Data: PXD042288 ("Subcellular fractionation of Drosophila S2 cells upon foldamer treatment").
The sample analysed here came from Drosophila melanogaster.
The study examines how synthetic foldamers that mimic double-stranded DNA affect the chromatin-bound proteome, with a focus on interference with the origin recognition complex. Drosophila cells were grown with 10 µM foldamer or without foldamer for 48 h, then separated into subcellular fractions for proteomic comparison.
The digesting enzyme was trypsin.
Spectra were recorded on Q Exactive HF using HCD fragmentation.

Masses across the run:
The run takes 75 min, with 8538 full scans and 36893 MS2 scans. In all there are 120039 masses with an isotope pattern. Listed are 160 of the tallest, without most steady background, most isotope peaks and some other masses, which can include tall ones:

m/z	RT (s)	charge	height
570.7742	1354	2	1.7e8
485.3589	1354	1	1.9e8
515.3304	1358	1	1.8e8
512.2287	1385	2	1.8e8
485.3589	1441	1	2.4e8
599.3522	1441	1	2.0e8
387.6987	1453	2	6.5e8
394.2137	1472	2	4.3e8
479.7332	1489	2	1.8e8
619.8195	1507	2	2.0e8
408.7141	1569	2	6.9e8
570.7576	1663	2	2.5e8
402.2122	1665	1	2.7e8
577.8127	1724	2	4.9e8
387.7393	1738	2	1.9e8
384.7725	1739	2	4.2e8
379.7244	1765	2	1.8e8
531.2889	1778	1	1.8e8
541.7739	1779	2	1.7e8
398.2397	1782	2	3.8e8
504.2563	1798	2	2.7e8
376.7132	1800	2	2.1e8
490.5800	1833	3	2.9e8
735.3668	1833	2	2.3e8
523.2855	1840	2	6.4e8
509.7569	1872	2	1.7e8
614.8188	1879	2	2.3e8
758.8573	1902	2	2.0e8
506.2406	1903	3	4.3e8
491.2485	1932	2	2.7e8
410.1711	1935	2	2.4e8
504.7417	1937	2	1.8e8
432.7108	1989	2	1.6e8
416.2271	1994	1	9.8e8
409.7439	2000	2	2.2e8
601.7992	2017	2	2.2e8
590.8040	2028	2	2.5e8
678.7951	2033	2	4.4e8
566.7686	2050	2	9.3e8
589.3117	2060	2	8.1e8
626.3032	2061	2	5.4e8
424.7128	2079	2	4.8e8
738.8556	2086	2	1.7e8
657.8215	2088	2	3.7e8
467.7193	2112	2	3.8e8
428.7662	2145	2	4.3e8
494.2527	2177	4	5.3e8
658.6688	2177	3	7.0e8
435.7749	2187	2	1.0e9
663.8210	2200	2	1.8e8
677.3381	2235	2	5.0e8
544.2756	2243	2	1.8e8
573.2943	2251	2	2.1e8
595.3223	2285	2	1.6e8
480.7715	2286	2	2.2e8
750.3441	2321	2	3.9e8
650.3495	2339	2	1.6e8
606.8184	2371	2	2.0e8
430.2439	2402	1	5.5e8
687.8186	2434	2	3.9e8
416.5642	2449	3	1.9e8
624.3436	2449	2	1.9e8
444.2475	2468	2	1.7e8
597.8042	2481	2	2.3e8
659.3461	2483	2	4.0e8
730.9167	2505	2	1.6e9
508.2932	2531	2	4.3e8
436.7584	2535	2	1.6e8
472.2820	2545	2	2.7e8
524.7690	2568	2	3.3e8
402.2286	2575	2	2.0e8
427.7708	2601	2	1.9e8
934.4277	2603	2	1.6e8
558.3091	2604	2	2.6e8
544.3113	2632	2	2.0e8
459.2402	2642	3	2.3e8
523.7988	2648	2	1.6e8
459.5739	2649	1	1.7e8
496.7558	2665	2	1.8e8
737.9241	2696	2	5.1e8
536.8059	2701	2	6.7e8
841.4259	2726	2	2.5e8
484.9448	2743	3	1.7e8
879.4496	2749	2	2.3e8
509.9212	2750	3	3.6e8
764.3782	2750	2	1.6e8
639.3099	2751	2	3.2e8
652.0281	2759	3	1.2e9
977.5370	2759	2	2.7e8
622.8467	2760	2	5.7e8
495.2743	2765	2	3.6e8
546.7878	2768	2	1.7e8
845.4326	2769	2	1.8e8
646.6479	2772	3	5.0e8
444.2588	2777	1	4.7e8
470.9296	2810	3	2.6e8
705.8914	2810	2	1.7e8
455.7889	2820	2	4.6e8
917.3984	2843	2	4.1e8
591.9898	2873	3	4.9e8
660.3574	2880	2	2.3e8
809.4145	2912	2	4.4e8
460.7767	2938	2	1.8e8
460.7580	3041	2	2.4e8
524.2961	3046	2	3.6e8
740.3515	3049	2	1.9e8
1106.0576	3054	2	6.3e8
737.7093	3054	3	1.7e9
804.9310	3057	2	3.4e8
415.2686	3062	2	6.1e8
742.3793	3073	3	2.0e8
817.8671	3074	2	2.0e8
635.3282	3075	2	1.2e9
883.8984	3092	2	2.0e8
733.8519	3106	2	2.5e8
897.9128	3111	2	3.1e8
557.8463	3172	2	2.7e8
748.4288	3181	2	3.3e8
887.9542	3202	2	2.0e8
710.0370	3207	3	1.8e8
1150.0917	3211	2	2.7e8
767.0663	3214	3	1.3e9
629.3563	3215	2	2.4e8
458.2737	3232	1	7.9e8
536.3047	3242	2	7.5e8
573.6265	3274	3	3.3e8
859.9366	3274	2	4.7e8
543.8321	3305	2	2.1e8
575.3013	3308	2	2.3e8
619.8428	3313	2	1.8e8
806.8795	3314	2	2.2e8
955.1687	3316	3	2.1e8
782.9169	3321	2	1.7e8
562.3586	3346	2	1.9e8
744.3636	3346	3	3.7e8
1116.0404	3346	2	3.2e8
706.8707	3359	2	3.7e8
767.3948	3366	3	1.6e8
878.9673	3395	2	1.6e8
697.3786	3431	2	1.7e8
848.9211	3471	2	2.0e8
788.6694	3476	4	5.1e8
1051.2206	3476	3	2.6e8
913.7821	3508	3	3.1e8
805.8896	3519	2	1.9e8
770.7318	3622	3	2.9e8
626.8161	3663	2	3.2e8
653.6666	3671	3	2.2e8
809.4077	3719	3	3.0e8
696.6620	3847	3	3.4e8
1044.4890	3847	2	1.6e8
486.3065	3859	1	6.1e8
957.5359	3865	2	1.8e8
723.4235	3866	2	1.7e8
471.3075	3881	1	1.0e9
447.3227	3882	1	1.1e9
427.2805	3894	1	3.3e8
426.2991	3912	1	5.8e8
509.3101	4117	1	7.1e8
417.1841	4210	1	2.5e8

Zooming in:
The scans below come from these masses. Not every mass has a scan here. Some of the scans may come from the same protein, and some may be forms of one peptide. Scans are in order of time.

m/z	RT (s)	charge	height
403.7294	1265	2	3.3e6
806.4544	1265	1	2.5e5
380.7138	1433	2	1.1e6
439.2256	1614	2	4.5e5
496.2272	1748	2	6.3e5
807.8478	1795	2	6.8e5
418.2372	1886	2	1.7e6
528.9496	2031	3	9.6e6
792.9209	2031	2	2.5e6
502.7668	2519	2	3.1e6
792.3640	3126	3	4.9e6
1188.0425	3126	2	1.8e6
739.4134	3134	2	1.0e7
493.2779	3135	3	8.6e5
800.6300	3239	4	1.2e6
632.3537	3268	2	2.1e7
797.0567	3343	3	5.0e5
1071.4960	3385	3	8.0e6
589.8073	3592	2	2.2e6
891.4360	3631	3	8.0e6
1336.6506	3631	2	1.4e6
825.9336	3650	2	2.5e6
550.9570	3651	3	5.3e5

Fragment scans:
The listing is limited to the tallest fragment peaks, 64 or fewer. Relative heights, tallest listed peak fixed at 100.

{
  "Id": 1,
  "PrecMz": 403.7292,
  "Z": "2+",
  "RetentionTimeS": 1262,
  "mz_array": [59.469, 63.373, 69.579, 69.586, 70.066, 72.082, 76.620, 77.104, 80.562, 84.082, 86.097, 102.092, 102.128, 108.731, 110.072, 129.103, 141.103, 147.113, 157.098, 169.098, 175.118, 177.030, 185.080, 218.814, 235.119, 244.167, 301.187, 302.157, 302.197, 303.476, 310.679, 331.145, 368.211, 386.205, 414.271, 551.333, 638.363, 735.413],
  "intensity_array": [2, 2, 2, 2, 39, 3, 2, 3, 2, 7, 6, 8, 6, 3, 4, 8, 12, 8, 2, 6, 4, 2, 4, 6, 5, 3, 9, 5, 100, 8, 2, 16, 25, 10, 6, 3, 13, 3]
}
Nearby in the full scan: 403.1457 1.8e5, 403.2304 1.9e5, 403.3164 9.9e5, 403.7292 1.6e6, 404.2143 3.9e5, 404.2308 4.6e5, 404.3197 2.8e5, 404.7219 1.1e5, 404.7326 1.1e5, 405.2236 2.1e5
Call: APSHLGPK
Confidence: 99%
Alternative assignments: n/a
From: Thioredoxin-like protein TXL (Txl, Q7KMR7)
Peak annotations:
imm(P) 70.066
imm(K-NH3) 84.082
imm(L/I) 86.097
imm(H) 110.072
y1-H2O 129.103
a2 141.103
y1 147.113
b2 169.098
y2 244.167
y3 301.187
y6-H2O 2+ 310.679
y7 2+ 368.211
y4 414.271
y5 551.333
y6 638.363
y7 735.413

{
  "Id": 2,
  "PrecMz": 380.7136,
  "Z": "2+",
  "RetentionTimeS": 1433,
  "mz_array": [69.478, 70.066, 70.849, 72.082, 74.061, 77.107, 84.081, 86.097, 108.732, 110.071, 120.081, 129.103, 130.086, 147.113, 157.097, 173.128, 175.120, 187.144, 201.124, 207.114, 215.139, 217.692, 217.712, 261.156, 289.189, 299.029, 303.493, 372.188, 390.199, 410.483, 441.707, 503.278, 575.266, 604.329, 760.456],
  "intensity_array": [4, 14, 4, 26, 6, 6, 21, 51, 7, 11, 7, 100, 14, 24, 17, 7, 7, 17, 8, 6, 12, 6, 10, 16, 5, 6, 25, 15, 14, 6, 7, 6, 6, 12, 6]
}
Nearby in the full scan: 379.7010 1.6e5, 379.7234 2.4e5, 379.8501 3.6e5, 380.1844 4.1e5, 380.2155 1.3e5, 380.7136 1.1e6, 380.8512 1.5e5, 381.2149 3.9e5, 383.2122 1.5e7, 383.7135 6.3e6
Call: GVTIENK
Confidence: 99%
Alternative assignments: n/a
From: LDLR chaperone boca (boca, Q8T9B6)
Peak annotations:
imm(V) 72.082
imm(T) 74.061
imm(K-NH3) 84.081
imm(L/I) 86.097
a2 129.103
y1-NH3 130.086
y1 147.113
b2 157.097
internal-VT-CO 173.128
internal-TI-CO 187.144
internal-VT 201.124
internal-TI 215.139
y2 261.156
y3-H2O 372.188
y3 390.199
y4 503.278
y5 604.329

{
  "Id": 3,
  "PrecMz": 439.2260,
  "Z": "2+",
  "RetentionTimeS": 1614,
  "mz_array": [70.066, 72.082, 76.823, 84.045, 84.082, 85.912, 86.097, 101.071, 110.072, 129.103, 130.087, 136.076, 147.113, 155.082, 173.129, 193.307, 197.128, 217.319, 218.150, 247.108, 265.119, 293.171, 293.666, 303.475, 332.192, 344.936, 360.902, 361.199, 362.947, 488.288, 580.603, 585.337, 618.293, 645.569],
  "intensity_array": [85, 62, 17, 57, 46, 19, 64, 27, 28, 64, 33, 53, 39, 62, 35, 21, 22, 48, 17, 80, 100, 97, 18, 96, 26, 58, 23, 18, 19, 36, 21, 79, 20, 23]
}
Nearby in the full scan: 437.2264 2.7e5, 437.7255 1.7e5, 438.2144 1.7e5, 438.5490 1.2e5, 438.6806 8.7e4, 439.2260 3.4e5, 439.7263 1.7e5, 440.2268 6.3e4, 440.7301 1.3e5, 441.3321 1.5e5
Call: EYPGVNAK
Confidence: 90%
Alternative assignments: n/a
From: LDLR chaperone boca (boca, Q8T9B6)
Peak annotations:
imm(P) 70.066
imm(V) 72.082
imm(E-H2O) 84.045
imm(K-NH3) 84.082
y1-H2O 129.103
y1-NH3 130.087
imm(Y) 136.076
y1 147.113
internal-PG 155.082
y2 218.150
a2 265.119
y6 2+ 293.171
y3 332.192
y5 488.288
y6 585.337

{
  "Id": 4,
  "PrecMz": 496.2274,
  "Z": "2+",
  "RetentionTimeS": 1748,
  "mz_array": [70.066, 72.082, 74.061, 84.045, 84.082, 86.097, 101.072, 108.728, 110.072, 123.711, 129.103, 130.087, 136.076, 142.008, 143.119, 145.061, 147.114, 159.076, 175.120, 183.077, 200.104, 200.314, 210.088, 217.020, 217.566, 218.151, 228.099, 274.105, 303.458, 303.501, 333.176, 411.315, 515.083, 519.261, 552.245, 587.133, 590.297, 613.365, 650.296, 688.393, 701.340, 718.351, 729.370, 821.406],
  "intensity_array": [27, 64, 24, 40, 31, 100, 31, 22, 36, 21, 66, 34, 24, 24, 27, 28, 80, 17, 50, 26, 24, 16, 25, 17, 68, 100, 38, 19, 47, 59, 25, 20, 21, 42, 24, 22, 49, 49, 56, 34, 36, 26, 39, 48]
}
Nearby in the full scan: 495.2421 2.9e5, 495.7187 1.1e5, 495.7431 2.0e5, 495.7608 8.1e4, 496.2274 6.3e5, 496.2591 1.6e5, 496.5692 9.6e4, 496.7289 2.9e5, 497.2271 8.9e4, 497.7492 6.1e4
Call: DGTQAWDAK
Confidence: 99%
Alternative assignments: n/a
From: LDLR chaperone boca (boca, Q8T9B6)
Peak annotations:
imm(T) 74.061
imm(Q-NH3) 84.045
imm(K-NH3) 84.082
imm(Q) 101.072
y1-H2O 129.103
y1-NH3 130.087
a2 145.061
y1 147.114
y2 218.151
b3 274.105
y3 333.176
y4 519.261
y5 590.297
y6 718.351

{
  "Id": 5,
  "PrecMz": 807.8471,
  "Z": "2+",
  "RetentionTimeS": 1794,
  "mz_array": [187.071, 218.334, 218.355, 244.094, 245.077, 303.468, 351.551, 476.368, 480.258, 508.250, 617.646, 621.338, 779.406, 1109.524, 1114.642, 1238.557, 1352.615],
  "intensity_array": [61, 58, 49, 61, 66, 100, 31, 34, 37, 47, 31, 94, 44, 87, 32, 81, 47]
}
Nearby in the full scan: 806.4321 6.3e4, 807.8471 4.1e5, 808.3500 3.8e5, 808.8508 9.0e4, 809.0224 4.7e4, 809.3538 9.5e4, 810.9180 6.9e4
Call: IQEHIGTSGGEEGGED
Confidence: 90%
Alternative assignments: n/a
From: Thioredoxin-like protein TXL (Txl, Q7KMR7)
Peak annotations:
internal-GE 187.071
internal-GGE 244.094
y2-H2O 245.077
a4 480.258
b4 508.250
b5 621.338
b7 779.406
b11 1109.524
b12 1238.557
b14 1352.615

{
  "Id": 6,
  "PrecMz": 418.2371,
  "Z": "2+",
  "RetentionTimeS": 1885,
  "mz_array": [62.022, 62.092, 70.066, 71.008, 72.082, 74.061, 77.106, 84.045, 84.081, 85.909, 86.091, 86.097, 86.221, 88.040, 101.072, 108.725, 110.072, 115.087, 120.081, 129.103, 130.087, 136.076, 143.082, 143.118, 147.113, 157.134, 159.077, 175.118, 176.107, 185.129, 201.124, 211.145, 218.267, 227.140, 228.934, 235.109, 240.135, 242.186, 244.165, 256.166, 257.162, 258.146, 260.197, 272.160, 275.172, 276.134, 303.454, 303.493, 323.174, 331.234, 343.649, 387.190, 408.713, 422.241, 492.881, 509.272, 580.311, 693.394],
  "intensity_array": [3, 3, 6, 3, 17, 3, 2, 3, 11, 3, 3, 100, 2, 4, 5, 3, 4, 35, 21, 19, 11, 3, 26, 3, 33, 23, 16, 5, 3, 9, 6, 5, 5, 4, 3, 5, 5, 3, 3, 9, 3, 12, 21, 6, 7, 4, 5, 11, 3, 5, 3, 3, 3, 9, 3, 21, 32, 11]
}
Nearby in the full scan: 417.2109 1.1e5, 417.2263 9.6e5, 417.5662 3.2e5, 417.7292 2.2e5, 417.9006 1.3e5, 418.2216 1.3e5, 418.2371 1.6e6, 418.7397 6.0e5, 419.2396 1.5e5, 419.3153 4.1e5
Call: AALASFQK
Confidence: 99%
Alternative assignments: n/a
From: COP9 signalosome complex subunit 2 (alien, Q94899)
Peak annotations:
imm(Q-NH3) 84.045
imm(K-NH3) 84.081
imm(L/I) 86.097
imm(Q) 101.072
a2 115.087
imm(F) 120.081
y1-H2O 129.103
y1-NH3 130.087
b2 143.082
y1 147.113
internal-AL-CO 157.134
internal-AS 159.077
internal-AL 185.129
internal-SF 235.109
b3 256.166
y2-H2O 257.162
y2-NH3 258.146
internal-LAS 272.160
y2 275.172
internal-FQ 276.134
y3 422.241
y4 509.272
y5 580.311
y6 693.394

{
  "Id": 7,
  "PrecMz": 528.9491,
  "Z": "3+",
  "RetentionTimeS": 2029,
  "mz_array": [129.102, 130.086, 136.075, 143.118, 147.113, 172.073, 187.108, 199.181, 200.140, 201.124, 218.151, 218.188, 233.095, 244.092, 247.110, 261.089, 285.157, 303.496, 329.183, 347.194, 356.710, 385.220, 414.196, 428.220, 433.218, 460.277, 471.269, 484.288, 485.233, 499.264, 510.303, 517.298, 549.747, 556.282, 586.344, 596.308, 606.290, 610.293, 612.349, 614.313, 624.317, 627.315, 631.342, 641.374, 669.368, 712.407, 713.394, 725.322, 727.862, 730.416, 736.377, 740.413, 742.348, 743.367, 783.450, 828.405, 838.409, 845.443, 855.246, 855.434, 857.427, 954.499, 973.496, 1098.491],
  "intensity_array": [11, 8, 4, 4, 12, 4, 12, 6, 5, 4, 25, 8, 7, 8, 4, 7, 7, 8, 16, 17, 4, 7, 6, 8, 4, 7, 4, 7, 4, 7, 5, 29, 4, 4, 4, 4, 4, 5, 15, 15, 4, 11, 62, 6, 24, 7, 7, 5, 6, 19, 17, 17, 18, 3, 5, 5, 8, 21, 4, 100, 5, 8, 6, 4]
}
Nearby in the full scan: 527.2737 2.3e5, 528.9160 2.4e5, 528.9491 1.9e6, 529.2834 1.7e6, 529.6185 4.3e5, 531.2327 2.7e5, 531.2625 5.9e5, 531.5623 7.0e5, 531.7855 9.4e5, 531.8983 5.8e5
Call: IDRVQGADVNGLEAK
Confidence: 99%
Alternative assignments: n/a
From: Thioredoxin-like protein TXL (Txl, Q7KMR7)
Peak annotations:
y1-H2O 129.102
y1-NH3 130.086
y1 147.113
internal-NG 172.073
y2-H2O 200.140
a2 201.124
y2 218.151
internal-GAD 244.092
internal-VQG 285.157
y3-H2O 329.183
y3 347.194
b3 385.220
internal-NGLE 414.196
b8 2+ 428.220
y4 460.277
b4 484.288
internal-DRVQ 499.264
y5 517.298
b5 612.349
y6-NH3 614.313
y6 631.342
a6 641.374
b6 669.368
y7-H2O 712.407
y14-NH3 2+ 727.862
y7 730.416
y14 2+ 736.377
b7 740.413
y8-NH3 828.405
b8-NH3 838.409
y8 845.443
b8 855.434
b9 954.499
y10 973.496

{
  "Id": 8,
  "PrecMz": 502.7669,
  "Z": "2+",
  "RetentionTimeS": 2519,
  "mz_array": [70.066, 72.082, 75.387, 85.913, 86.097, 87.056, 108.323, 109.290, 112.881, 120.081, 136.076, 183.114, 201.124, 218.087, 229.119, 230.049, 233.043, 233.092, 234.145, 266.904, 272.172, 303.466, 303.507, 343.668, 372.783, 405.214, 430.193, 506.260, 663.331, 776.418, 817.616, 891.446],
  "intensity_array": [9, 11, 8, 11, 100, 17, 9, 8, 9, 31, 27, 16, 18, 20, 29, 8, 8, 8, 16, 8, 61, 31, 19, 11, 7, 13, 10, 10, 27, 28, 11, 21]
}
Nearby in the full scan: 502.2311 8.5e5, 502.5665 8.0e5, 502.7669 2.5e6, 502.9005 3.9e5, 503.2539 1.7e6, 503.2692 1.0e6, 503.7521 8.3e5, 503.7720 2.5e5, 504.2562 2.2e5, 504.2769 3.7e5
Call: LDLSNLDSK
Confidence: 99%
Alternative assignments: n/a
From: LDLR chaperone boca (boca, Q8T9B6)
Peak annotations:
imm(L/I) 86.097
imm(N) 87.056
a2 201.124
b2 229.119
y2 234.145
internal-DLSN 430.193
y6 663.331
y7 776.418
y8 891.446

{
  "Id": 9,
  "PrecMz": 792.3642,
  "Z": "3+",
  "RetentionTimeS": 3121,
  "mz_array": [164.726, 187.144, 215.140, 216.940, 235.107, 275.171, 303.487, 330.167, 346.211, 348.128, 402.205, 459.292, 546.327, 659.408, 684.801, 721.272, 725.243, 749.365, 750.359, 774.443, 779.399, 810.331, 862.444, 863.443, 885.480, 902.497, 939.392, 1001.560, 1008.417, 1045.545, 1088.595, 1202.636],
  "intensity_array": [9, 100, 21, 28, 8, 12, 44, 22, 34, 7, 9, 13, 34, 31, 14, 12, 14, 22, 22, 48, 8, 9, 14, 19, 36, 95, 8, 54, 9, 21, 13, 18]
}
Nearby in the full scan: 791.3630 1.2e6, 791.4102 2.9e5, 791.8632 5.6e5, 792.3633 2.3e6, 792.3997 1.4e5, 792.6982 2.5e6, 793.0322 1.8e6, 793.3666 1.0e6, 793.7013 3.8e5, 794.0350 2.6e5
Call: TIDFDM[+15.9949]AESM[+15.9949]NSVQDLSLAQK
Confidence: 99%
Alternative assignments: n/a
From: Thioredoxin-like protein TXL (Txl, Q7KMR7)
Peak annotations:
a2 187.144
b2 215.140
y2 275.171
b3 330.167
y3 346.211
y4 459.292
y5 546.327
y6 659.408
y7 774.443
b7 810.331
y8-NH3 885.480
y8 902.497
b8 939.392
y9 1001.560
b9-H2O 1008.417
y10 1088.595
y11 1202.636

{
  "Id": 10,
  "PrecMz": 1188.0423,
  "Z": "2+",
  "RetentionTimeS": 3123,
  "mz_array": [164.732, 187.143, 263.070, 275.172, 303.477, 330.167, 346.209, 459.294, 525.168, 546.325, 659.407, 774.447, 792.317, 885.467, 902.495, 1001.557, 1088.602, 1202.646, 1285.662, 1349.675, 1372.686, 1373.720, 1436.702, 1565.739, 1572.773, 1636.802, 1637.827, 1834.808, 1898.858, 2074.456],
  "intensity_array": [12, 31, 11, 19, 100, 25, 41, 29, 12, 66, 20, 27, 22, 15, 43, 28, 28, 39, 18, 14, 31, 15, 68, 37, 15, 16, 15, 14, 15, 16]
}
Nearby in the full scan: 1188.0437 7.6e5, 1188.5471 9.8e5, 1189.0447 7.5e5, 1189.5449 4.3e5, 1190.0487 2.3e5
Same neutral mass as scan 9, at another charge and at about the same time. Recurring here: scan 9's y4, y5, y6, y7, y8, y9, y10 and y11.
Call: TIDFDM[+15.9949]AESM[+15.9949]NSVQDLSLAQK
Confidence: 99%
Alternative assignments: n/a
From: Thioredoxin-like protein TXL (Txl, Q7KMR7)
Peak annotations:
a2 187.143
internal-DM[+15.9949] 263.070
y2 275.172
b3 330.167
y3 346.209
y4 459.294
internal-DFDM[+15.9949] 525.168
y5 546.325
y6 659.407
y7 774.447
b7-H2O 792.317
y8-NH3 885.467
y8 902.495
y9 1001.557
y10 1088.602
y11 1202.646
y12 1349.675
y13 1436.702
y14 1565.739
y15 1636.802
y17 1898.858

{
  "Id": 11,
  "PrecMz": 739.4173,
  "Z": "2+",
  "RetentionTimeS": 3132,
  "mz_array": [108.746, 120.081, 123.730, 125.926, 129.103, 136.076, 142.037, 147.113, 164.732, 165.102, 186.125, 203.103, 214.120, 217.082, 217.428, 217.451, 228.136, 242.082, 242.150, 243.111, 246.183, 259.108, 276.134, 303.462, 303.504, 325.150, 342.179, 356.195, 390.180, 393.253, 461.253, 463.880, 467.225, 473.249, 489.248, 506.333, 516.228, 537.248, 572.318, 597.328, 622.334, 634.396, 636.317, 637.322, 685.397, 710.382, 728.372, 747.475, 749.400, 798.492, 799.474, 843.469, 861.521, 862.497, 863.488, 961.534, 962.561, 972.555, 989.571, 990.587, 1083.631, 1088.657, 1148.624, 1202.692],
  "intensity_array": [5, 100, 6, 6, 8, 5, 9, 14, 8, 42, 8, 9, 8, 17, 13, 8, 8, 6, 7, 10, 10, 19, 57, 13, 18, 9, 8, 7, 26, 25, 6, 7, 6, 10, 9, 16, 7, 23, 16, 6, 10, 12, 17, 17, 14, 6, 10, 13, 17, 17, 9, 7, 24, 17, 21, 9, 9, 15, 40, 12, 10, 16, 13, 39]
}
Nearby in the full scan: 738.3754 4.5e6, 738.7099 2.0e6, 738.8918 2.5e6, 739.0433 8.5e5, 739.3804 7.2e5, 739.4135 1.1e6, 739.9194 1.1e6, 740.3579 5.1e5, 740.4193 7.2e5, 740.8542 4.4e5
Call: FQNVQNIQIFVK
Confidence: 90%
Alternative assignments: n/a
From: Thioredoxin-like protein TXL (Txl, Q7KMR7)
Peak annotations:
imm(F) 120.081
y1-H2O 129.103
y1 147.113
internal-NV-CO 186.125
internal-NV 214.120
internal-VQ 228.136
internal-IQ 242.150
internal-QN 243.111
y2 246.183
b2-NH3 259.108
b2 276.134
internal-QNV 342.179
internal-QNI 356.195
b3 390.180
y3 393.253
a4 461.253
b4 489.248
y4 506.333
y5 634.396
y6 747.475
y7 861.521
y8-NH3 972.555
y8 989.571
y9 1088.657
y10 1202.692

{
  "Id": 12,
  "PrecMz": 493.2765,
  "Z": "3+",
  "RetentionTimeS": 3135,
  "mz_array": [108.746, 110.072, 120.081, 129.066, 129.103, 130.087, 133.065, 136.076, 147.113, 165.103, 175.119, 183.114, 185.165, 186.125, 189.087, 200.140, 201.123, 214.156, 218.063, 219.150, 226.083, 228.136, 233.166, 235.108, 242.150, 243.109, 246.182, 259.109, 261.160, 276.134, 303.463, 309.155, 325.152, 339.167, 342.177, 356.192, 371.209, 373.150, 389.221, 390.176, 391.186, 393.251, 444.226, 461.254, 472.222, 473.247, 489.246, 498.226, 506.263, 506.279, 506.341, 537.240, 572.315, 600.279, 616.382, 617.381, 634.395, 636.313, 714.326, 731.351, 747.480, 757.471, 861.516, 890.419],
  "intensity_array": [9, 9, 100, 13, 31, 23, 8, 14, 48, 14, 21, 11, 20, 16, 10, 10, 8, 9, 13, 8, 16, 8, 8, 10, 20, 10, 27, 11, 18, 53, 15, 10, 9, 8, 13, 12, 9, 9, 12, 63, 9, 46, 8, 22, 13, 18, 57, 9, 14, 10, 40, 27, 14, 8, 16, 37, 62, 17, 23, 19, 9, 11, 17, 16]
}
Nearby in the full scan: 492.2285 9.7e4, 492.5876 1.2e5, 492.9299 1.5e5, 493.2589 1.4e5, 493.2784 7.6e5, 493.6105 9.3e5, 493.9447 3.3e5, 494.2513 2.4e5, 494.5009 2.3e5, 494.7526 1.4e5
Same neutral mass as scan 11, in a different charge state and at about the same time. Recurring here: that scan's b4, y1, y2, y3, y4, y5, y6 and y7.
Call: FQNVQNIQIFVK
Confidence: 99%
Alternative assignments: n/a
From: Thioredoxin-like protein TXL (Txl, Q7KMR7)
Peak annotations:
imm(F) 120.081
y1-H2O 129.103
y1-NH3 130.087
y1 147.113
internal-VQ-CO 200.140
internal-IQ-CO 214.156
internal-VQ 228.136
internal-IF-CO 233.166
internal-IQ 242.150
internal-QN 243.109
y2 246.182
b2-NH3 259.109
internal-IF 261.160
b2 276.134
internal-QNV 342.177
internal-QNI 356.192
b3-NH3 373.150
internal-QIF 389.221
b3 390.176
y3 393.251
a4 461.254
b4-NH3 472.222
b4 489.246
y4 506.341
b5-NH3 600.279
y5 634.395
b6-NH3 714.326
b6 731.351
y6 747.480
y7 861.516

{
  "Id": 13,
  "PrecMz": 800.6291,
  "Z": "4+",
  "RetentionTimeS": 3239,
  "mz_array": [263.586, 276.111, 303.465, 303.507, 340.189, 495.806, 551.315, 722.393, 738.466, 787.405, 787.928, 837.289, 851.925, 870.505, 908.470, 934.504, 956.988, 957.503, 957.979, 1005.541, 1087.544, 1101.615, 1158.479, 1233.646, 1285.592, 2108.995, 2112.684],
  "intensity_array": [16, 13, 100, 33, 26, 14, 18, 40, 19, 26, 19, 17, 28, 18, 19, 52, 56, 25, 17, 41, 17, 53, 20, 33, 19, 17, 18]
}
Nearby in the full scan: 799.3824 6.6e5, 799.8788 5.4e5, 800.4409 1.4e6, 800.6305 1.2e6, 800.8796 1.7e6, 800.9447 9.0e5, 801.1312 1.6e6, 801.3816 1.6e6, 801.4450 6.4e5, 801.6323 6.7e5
Call: LLDQWEEDEEPLEDDELPEHLRPQPK
Confidence: 90%
Alternative assignments: n/a
From: LDLR chaperone boca (boca, Q8T9B6)
Peak annotations:
internal-EPL 340.189
y9 2+ 551.315
y6 738.466
y13 2+ 787.405
y14 2+ 851.925
y15 2+ 908.470
y16 2+ 956.988
y9 1101.615
b9 1158.479

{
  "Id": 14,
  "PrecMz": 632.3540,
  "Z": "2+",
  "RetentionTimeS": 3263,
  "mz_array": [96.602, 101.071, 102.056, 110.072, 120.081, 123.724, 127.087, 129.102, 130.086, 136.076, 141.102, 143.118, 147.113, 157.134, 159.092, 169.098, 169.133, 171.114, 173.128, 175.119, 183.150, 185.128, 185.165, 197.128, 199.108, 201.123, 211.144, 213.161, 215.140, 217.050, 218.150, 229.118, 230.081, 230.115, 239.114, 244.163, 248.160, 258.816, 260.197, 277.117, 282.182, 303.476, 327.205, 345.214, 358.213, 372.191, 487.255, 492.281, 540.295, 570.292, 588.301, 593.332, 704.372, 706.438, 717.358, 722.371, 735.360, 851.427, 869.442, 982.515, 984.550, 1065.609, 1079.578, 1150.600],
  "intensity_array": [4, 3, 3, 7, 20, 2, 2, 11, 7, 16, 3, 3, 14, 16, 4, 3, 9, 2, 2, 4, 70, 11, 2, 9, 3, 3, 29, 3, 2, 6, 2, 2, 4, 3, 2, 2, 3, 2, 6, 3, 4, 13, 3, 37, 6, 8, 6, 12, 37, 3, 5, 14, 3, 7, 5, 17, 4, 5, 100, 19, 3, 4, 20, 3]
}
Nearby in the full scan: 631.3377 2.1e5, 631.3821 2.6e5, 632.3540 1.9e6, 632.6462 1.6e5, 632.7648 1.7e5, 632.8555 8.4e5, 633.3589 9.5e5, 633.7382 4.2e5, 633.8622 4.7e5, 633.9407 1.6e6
Call: IAPIFETFPTK
Confidence: 99%
Alternative assignments: n/a
From: Thioredoxin-like protein TXL (Txl, Q7KMR7)
Peak annotations:
imm(E) 102.056
imm(F) 120.081
y1-H2O 129.102
y1-NH3 130.086
internal-AP-CO 141.102
y1 147.113
a2 157.134
internal-AP 169.098
internal-PT-CO 171.114
internal-PI-CO 183.150
b2 185.128
internal-PT 199.108
internal-PI 211.144
y2 248.160
internal-FE 277.117
b3 282.182
y3-H2O 327.205
y3 345.214
internal-PIF 358.213
internal-PIFE 487.255
y4 492.281
y9 2+ 540.295
internal-PIFET 588.301
y5 593.332
y6 722.371
y7-H2O 851.427
y7 869.442
y8 982.515
y9 1079.578

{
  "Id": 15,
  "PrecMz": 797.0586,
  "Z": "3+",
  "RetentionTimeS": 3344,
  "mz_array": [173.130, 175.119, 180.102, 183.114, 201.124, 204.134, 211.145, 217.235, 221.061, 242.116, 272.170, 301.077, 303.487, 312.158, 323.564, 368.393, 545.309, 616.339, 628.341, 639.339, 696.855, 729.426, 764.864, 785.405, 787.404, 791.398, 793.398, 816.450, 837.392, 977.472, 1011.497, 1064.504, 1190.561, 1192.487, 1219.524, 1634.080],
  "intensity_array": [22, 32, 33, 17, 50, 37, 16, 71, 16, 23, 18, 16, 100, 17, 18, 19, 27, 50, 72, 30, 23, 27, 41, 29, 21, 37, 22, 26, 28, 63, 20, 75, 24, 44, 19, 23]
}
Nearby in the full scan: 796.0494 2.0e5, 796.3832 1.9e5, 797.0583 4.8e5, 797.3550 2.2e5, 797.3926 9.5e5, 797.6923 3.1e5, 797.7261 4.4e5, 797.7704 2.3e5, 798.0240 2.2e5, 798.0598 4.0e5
Call: VTELNVEPDGTGLSC[+58.0055]SLANNIGK
Confidence: 90%
Alternative assignments: n/a
From: Peroxiredoxin-5 (Prx5, Q960M4)
Peak annotations:
a2 173.130
b2-H2O 183.114
b2 201.124
y2 204.134
b3-H2O 312.158
y5 545.309
y6 616.339
b6-NH3 639.339
y7 729.426
b7 785.405
y8 816.450
y9 977.472
y10 1064.504

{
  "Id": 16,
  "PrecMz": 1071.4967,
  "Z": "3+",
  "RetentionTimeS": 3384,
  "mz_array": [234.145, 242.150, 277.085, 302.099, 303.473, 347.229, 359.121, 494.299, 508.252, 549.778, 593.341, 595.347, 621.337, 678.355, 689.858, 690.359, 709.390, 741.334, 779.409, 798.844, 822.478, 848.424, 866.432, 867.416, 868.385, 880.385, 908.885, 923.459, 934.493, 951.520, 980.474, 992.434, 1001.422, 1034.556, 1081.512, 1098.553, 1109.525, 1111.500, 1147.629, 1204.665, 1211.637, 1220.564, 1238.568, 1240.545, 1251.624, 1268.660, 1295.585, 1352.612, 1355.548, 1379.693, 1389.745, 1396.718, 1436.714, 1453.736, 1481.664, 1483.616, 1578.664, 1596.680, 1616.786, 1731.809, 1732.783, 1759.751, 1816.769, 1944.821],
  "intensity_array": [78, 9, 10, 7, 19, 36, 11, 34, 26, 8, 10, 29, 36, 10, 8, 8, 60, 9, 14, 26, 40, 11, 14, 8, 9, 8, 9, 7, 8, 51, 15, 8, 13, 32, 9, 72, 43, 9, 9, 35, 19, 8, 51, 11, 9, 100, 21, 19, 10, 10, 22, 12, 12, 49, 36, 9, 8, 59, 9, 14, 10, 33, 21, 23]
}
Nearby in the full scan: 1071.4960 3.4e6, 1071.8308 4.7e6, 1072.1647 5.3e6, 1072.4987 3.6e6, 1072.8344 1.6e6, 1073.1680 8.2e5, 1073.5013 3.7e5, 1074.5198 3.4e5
Compared with scan 5, the neutral mass is about 1597.79 Da heavier. Recurring here: that scan's b4, b5, b7, b11, b12 and b14.
Call: IQEHIGTSGGEEGGEDYGQGLM[+15.9949]ELNTFISK
Confidence: 99%
Alternative assignments: n/a
From: Thioredoxin-like protein TXL (Txl, Q7KMR7)
Peak annotations:
y2 234.145
b2 242.150
internal-M[+15.9949]E 277.085
internal-GED 302.099
y3 347.229
internal-GGED 359.121
y4 494.299
b4 508.252
y9 2+ 549.778
a5 593.341
y5 595.347
b5 621.337
b6 678.355
y12-H2O 2+ 689.858
y12-H2O 2+ 13C 690.359
y6 709.390
b15 2+ 741.334
b7 779.409
b16 2+ 798.844
y7 822.478
b8-H2O 848.424
b8 866.432
b17 2+ 880.385
b18 2+ 908.885
b9 923.459
y8-NH3 934.493
y8 951.520
b10 980.474
b20 2+ 1001.422
y9-CH4SO 1034.556
y9 1098.553
b11 1109.525
y11-CH4SO 1204.665
y10 1211.637
b12-H2O 1220.564
b12 1238.568
y11-NH3 1251.624
y11 1268.660
b13 1295.585
b14 1352.612
y12-NH3 1379.693
y13-CH4SO 1389.745
y12 1396.718
y13-NH3 1436.714
y13 1453.736
b15 1481.664
b16-H2O 1578.664
b16 1596.680
y14 1616.786
b17 1759.751
b18 1816.769
b19 1944.821

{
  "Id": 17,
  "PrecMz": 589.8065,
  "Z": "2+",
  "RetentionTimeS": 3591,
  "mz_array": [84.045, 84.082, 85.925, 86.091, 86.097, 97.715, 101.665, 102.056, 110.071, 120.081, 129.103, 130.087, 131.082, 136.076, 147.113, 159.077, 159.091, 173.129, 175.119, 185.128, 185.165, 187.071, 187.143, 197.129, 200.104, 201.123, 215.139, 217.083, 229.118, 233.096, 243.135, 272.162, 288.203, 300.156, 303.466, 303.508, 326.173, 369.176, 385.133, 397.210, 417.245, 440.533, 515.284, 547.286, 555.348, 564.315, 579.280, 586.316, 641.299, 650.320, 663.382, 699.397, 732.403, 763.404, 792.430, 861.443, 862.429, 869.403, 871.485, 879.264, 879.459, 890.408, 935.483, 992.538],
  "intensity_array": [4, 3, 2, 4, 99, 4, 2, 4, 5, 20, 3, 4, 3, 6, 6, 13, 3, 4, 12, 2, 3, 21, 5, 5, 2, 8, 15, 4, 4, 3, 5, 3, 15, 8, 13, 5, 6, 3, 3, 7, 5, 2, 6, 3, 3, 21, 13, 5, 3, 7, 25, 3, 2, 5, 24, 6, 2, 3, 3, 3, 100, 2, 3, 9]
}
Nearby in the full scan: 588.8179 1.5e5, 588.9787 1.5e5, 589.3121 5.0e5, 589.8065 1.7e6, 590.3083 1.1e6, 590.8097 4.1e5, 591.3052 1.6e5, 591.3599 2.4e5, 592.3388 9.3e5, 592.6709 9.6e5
Call: DAISEVFELR
Confidence: 99%
Alternative assignments: n/a
From: GH16429p (RagC-D, Q7K519)
Peak annotations:
imm(E-H2O) 84.045
imm(L/I) 86.097
imm(E) 102.056
imm(F) 120.081
a2 159.077
internal-IS-CO 173.129
y1 175.119
internal-AI 185.128
b2 187.071
internal-IS 201.123
internal-EL-CO 215.139
internal-SE 217.083
internal-EV 229.118
internal-EL 243.135
a3 272.162
y2 288.203
b3 300.156
b4-H2O 369.176
y3 417.245
y4-NH3 547.286
y4 564.315
y5 663.382
y6 792.430
y7-H2O 861.443
y7-NH3 862.429
y7 879.459
y8 992.538

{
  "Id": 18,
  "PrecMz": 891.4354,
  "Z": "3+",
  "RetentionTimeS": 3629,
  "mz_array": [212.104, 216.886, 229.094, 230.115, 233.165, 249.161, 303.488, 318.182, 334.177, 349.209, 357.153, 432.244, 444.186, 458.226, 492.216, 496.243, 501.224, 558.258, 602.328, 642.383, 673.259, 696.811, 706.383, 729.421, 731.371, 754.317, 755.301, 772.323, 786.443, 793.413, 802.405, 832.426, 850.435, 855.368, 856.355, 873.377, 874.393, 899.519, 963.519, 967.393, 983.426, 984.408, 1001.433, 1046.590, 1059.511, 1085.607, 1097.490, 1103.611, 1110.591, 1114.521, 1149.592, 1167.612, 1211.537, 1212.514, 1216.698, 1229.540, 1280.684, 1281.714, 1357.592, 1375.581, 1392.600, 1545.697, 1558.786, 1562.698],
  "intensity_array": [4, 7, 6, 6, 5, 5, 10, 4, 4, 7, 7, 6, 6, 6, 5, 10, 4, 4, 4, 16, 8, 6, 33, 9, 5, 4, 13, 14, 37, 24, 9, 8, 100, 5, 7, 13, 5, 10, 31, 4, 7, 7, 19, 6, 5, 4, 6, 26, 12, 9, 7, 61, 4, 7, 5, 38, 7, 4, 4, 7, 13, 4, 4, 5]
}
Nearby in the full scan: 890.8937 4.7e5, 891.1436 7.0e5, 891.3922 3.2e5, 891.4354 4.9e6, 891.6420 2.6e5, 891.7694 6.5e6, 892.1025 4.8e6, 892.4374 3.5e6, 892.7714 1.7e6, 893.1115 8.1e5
Call: NNQSGGDVTQIDYIGFIGSPIM[+15.9949]TTK
Confidence: 99%
Alternative assignments: n/a
From: Thioredoxin-like protein TXL (Txl, Q7KMR7)
Peak annotations:
internal-TQ-H2O 212.104
b2 229.094
internal-TQ 230.115
internal-IGF 318.182
internal-YIG 334.177
y3 349.209
b3 357.153
y4-CH4SO 432.244
b4 444.186
internal-TQID 458.226
y4 496.243
y6-CH4SO 642.383
b7 673.259
y6 706.383
y7-CH4SO 729.421
b8-H2O 754.317
b8-NH3 755.301
b8 772.323
y8-CH4SO 786.443
y7 793.413
y8-H2O 832.426
y8 850.435
b9-H2O 855.368
b9-NH3 856.355
b9 873.377
y9-CH4SO 899.519
y9 963.519
b10-H2O 983.426
b10-NH3 984.408
b10 1001.433
y10-CH4SO 1046.590
b11-NH3 1097.490
y11-CH4SO 1103.611
y10 1110.591
b11 1114.521
y11-H2O 1149.592
y11 1167.612
b12-H2O 1211.537
b12-NH3 1212.514
y12-CH4SO 1216.698
b12 1229.540
y12 1280.684
b13-NH3 1375.581
b13 1392.600
b15-NH3 1545.697
y14 1558.786
b15 1562.698

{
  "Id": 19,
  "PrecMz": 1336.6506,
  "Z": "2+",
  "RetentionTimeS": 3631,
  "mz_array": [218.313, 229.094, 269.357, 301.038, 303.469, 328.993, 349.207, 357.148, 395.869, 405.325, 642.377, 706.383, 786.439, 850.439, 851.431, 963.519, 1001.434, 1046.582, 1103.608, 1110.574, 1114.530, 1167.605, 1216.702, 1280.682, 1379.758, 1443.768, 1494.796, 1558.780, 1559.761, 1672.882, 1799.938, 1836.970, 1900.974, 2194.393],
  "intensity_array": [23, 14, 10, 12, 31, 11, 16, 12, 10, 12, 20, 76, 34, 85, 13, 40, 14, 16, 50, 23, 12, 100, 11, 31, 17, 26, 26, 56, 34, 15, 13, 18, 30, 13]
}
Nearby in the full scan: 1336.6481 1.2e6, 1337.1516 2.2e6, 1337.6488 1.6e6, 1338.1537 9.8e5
The same neutral mass as scan 18, in a different charge state and at about the same time. Shared peaks include that scan's y3, y6, y8, y9, y10, y11, y12 and y14.
Call: NNQSGGDVTQIDYIGFIGSPIM[+15.9949]TTK
Confidence: 99%
Alternative assignments: n/a
From: Thioredoxin-like protein TXL (Txl, Q7KMR7)
Peak annotations:
b2 229.094
y3 349.207
b3 357.148
y6 706.383
y8-CH4SO 786.439
y8 850.439
y9 963.519
b10 1001.434
y11-CH4SO 1103.608
y10 1110.574
b11 1114.530
y11 1167.605
y12-CH4SO 1216.702
y12 1280.682
y13-CH4SO 1379.758
y13 1443.768
y14-CH4SO 1494.796
y14 1558.780
y16 1799.938
y17-CH4SO 1836.970
y17 1900.974

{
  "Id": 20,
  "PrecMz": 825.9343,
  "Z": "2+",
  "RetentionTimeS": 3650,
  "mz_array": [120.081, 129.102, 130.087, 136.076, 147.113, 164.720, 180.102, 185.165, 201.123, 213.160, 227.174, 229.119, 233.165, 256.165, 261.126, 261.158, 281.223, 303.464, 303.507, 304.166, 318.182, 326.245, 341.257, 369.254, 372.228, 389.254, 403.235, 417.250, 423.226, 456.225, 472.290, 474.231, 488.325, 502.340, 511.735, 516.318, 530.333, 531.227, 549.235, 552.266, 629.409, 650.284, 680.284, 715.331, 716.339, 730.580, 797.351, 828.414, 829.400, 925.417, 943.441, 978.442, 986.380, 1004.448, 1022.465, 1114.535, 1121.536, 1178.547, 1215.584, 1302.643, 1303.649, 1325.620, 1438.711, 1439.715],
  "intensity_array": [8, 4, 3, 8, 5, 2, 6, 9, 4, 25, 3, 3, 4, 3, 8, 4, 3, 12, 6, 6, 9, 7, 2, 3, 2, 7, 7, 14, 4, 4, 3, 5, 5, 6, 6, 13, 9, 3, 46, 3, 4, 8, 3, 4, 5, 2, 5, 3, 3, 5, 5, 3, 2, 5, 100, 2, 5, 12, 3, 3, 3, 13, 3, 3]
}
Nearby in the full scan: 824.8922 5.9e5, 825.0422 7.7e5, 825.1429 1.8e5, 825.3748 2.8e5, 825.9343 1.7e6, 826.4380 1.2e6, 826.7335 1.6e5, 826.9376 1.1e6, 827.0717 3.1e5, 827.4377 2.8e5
Call: VIIFGVPGAFTPGC[+58.0055]SK
Confidence: 90%
Alternative assignments: n/a
From: Peroxiredoxin-5 (Prx5, Q960M4)
Peak annotations:
imm(F) 120.081
y1-H2O 129.102
y1-NH3 130.087
y1 147.113
a2 185.165
b2 213.160
internal-II 227.174
internal-FGV 304.166
internal-IFG 318.182
b3 326.245
internal-IFGV 417.250
a5 502.340
y10 2+ 511.735
b5 530.333
y5-H2O 531.227
y5 549.235
y11-H2O 2+ 552.266
b6 629.409
y6 650.284
y7 797.351
y9 925.417
y10-H2O 1004.448
y10 1022.465
y11 1121.536
y12 1178.547
y13 1325.620
y14 1438.711
y14 13C 1439.715
Apparently also in the isolation window: LM[+15.9949]ISM[+15.9949]FDNDASGTIDIYEFEK, charge 3, m/z 824.37; its peaks: b2 261.126, y3 423.226, y5 715.331, y6 828.414, y7 943.441

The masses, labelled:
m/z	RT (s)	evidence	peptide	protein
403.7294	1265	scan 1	APSHLGPK	Txl
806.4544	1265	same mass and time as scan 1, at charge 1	APSHLGPK	Txl
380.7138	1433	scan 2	GVTIENK	boca
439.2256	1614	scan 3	EYPGVNAK	boca
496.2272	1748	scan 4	DGTQAWDAK	boca
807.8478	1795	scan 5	IQEHIGTSGGEEGGED	Txl
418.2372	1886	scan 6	AALASFQK	alien
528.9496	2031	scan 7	IDRVQGADVNGLEAK	Txl
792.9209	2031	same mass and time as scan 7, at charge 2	IDRVQGADVNGLEAK	Txl
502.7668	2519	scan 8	LDLSNLDSK	boca
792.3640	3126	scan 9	TIDFDM[+15.9949]AESM[+15.9949]NSVQDLSLAQK	Txl
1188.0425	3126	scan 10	TIDFDM[+15.9949]AESM[+15.9949]NSVQDLSLAQK	Txl
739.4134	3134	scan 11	FQNVQNIQIFVK	Txl
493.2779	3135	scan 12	FQNVQNIQIFVK	Txl
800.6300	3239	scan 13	LLDQWEEDEEPLEDDELPEHLRPQPK	boca
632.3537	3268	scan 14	IAPIFETFPTK	Txl
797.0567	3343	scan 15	VTELNVEPDGTGLSC[+58.0055]SLANNIGK	Prx5
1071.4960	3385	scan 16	IQEHIGTSGGEEGGEDYGQGLM[+15.9949]ELNTFISK	Txl
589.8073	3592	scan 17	DAISEVFELR	RagC-D
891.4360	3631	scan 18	NNQSGGDVTQIDYIGFIGSPIM[+15.9949]TTK	Txl
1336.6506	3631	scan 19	NNQSGGDVTQIDYIGFIGSPIM[+15.9949]TTK	Txl
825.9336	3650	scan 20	VIIFGVPGAFTPGC[+58.0055]SK	Prx5
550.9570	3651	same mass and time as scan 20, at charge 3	VIIFGVPGAFTPGC[+58.0055]SK	Prx5

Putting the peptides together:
- Scans 1, 5, 7, 9, 10, 11, 12, 14, 16, 18 and 19: 8 peptides of Thioredoxin-like protein TXL (Txl, Q7KMR7). These scans cover residues 39-49, 87-131, 183-190, 201-221 and 236-272 of its 287 residues.
- Scans 2, 3, 4, 8 and 13: 5 peptides of LDLR chaperone boca (boca, Q8T9B6). These scans cover residues 45-79, 143-151 and 162-176 of its 180 residues.
- Scans 15 and 20: 2 peptides of Peroxiredoxin-5 (Prx5, Q960M4). These scans cover residues 66-81 and 167-189 of its 190 residues.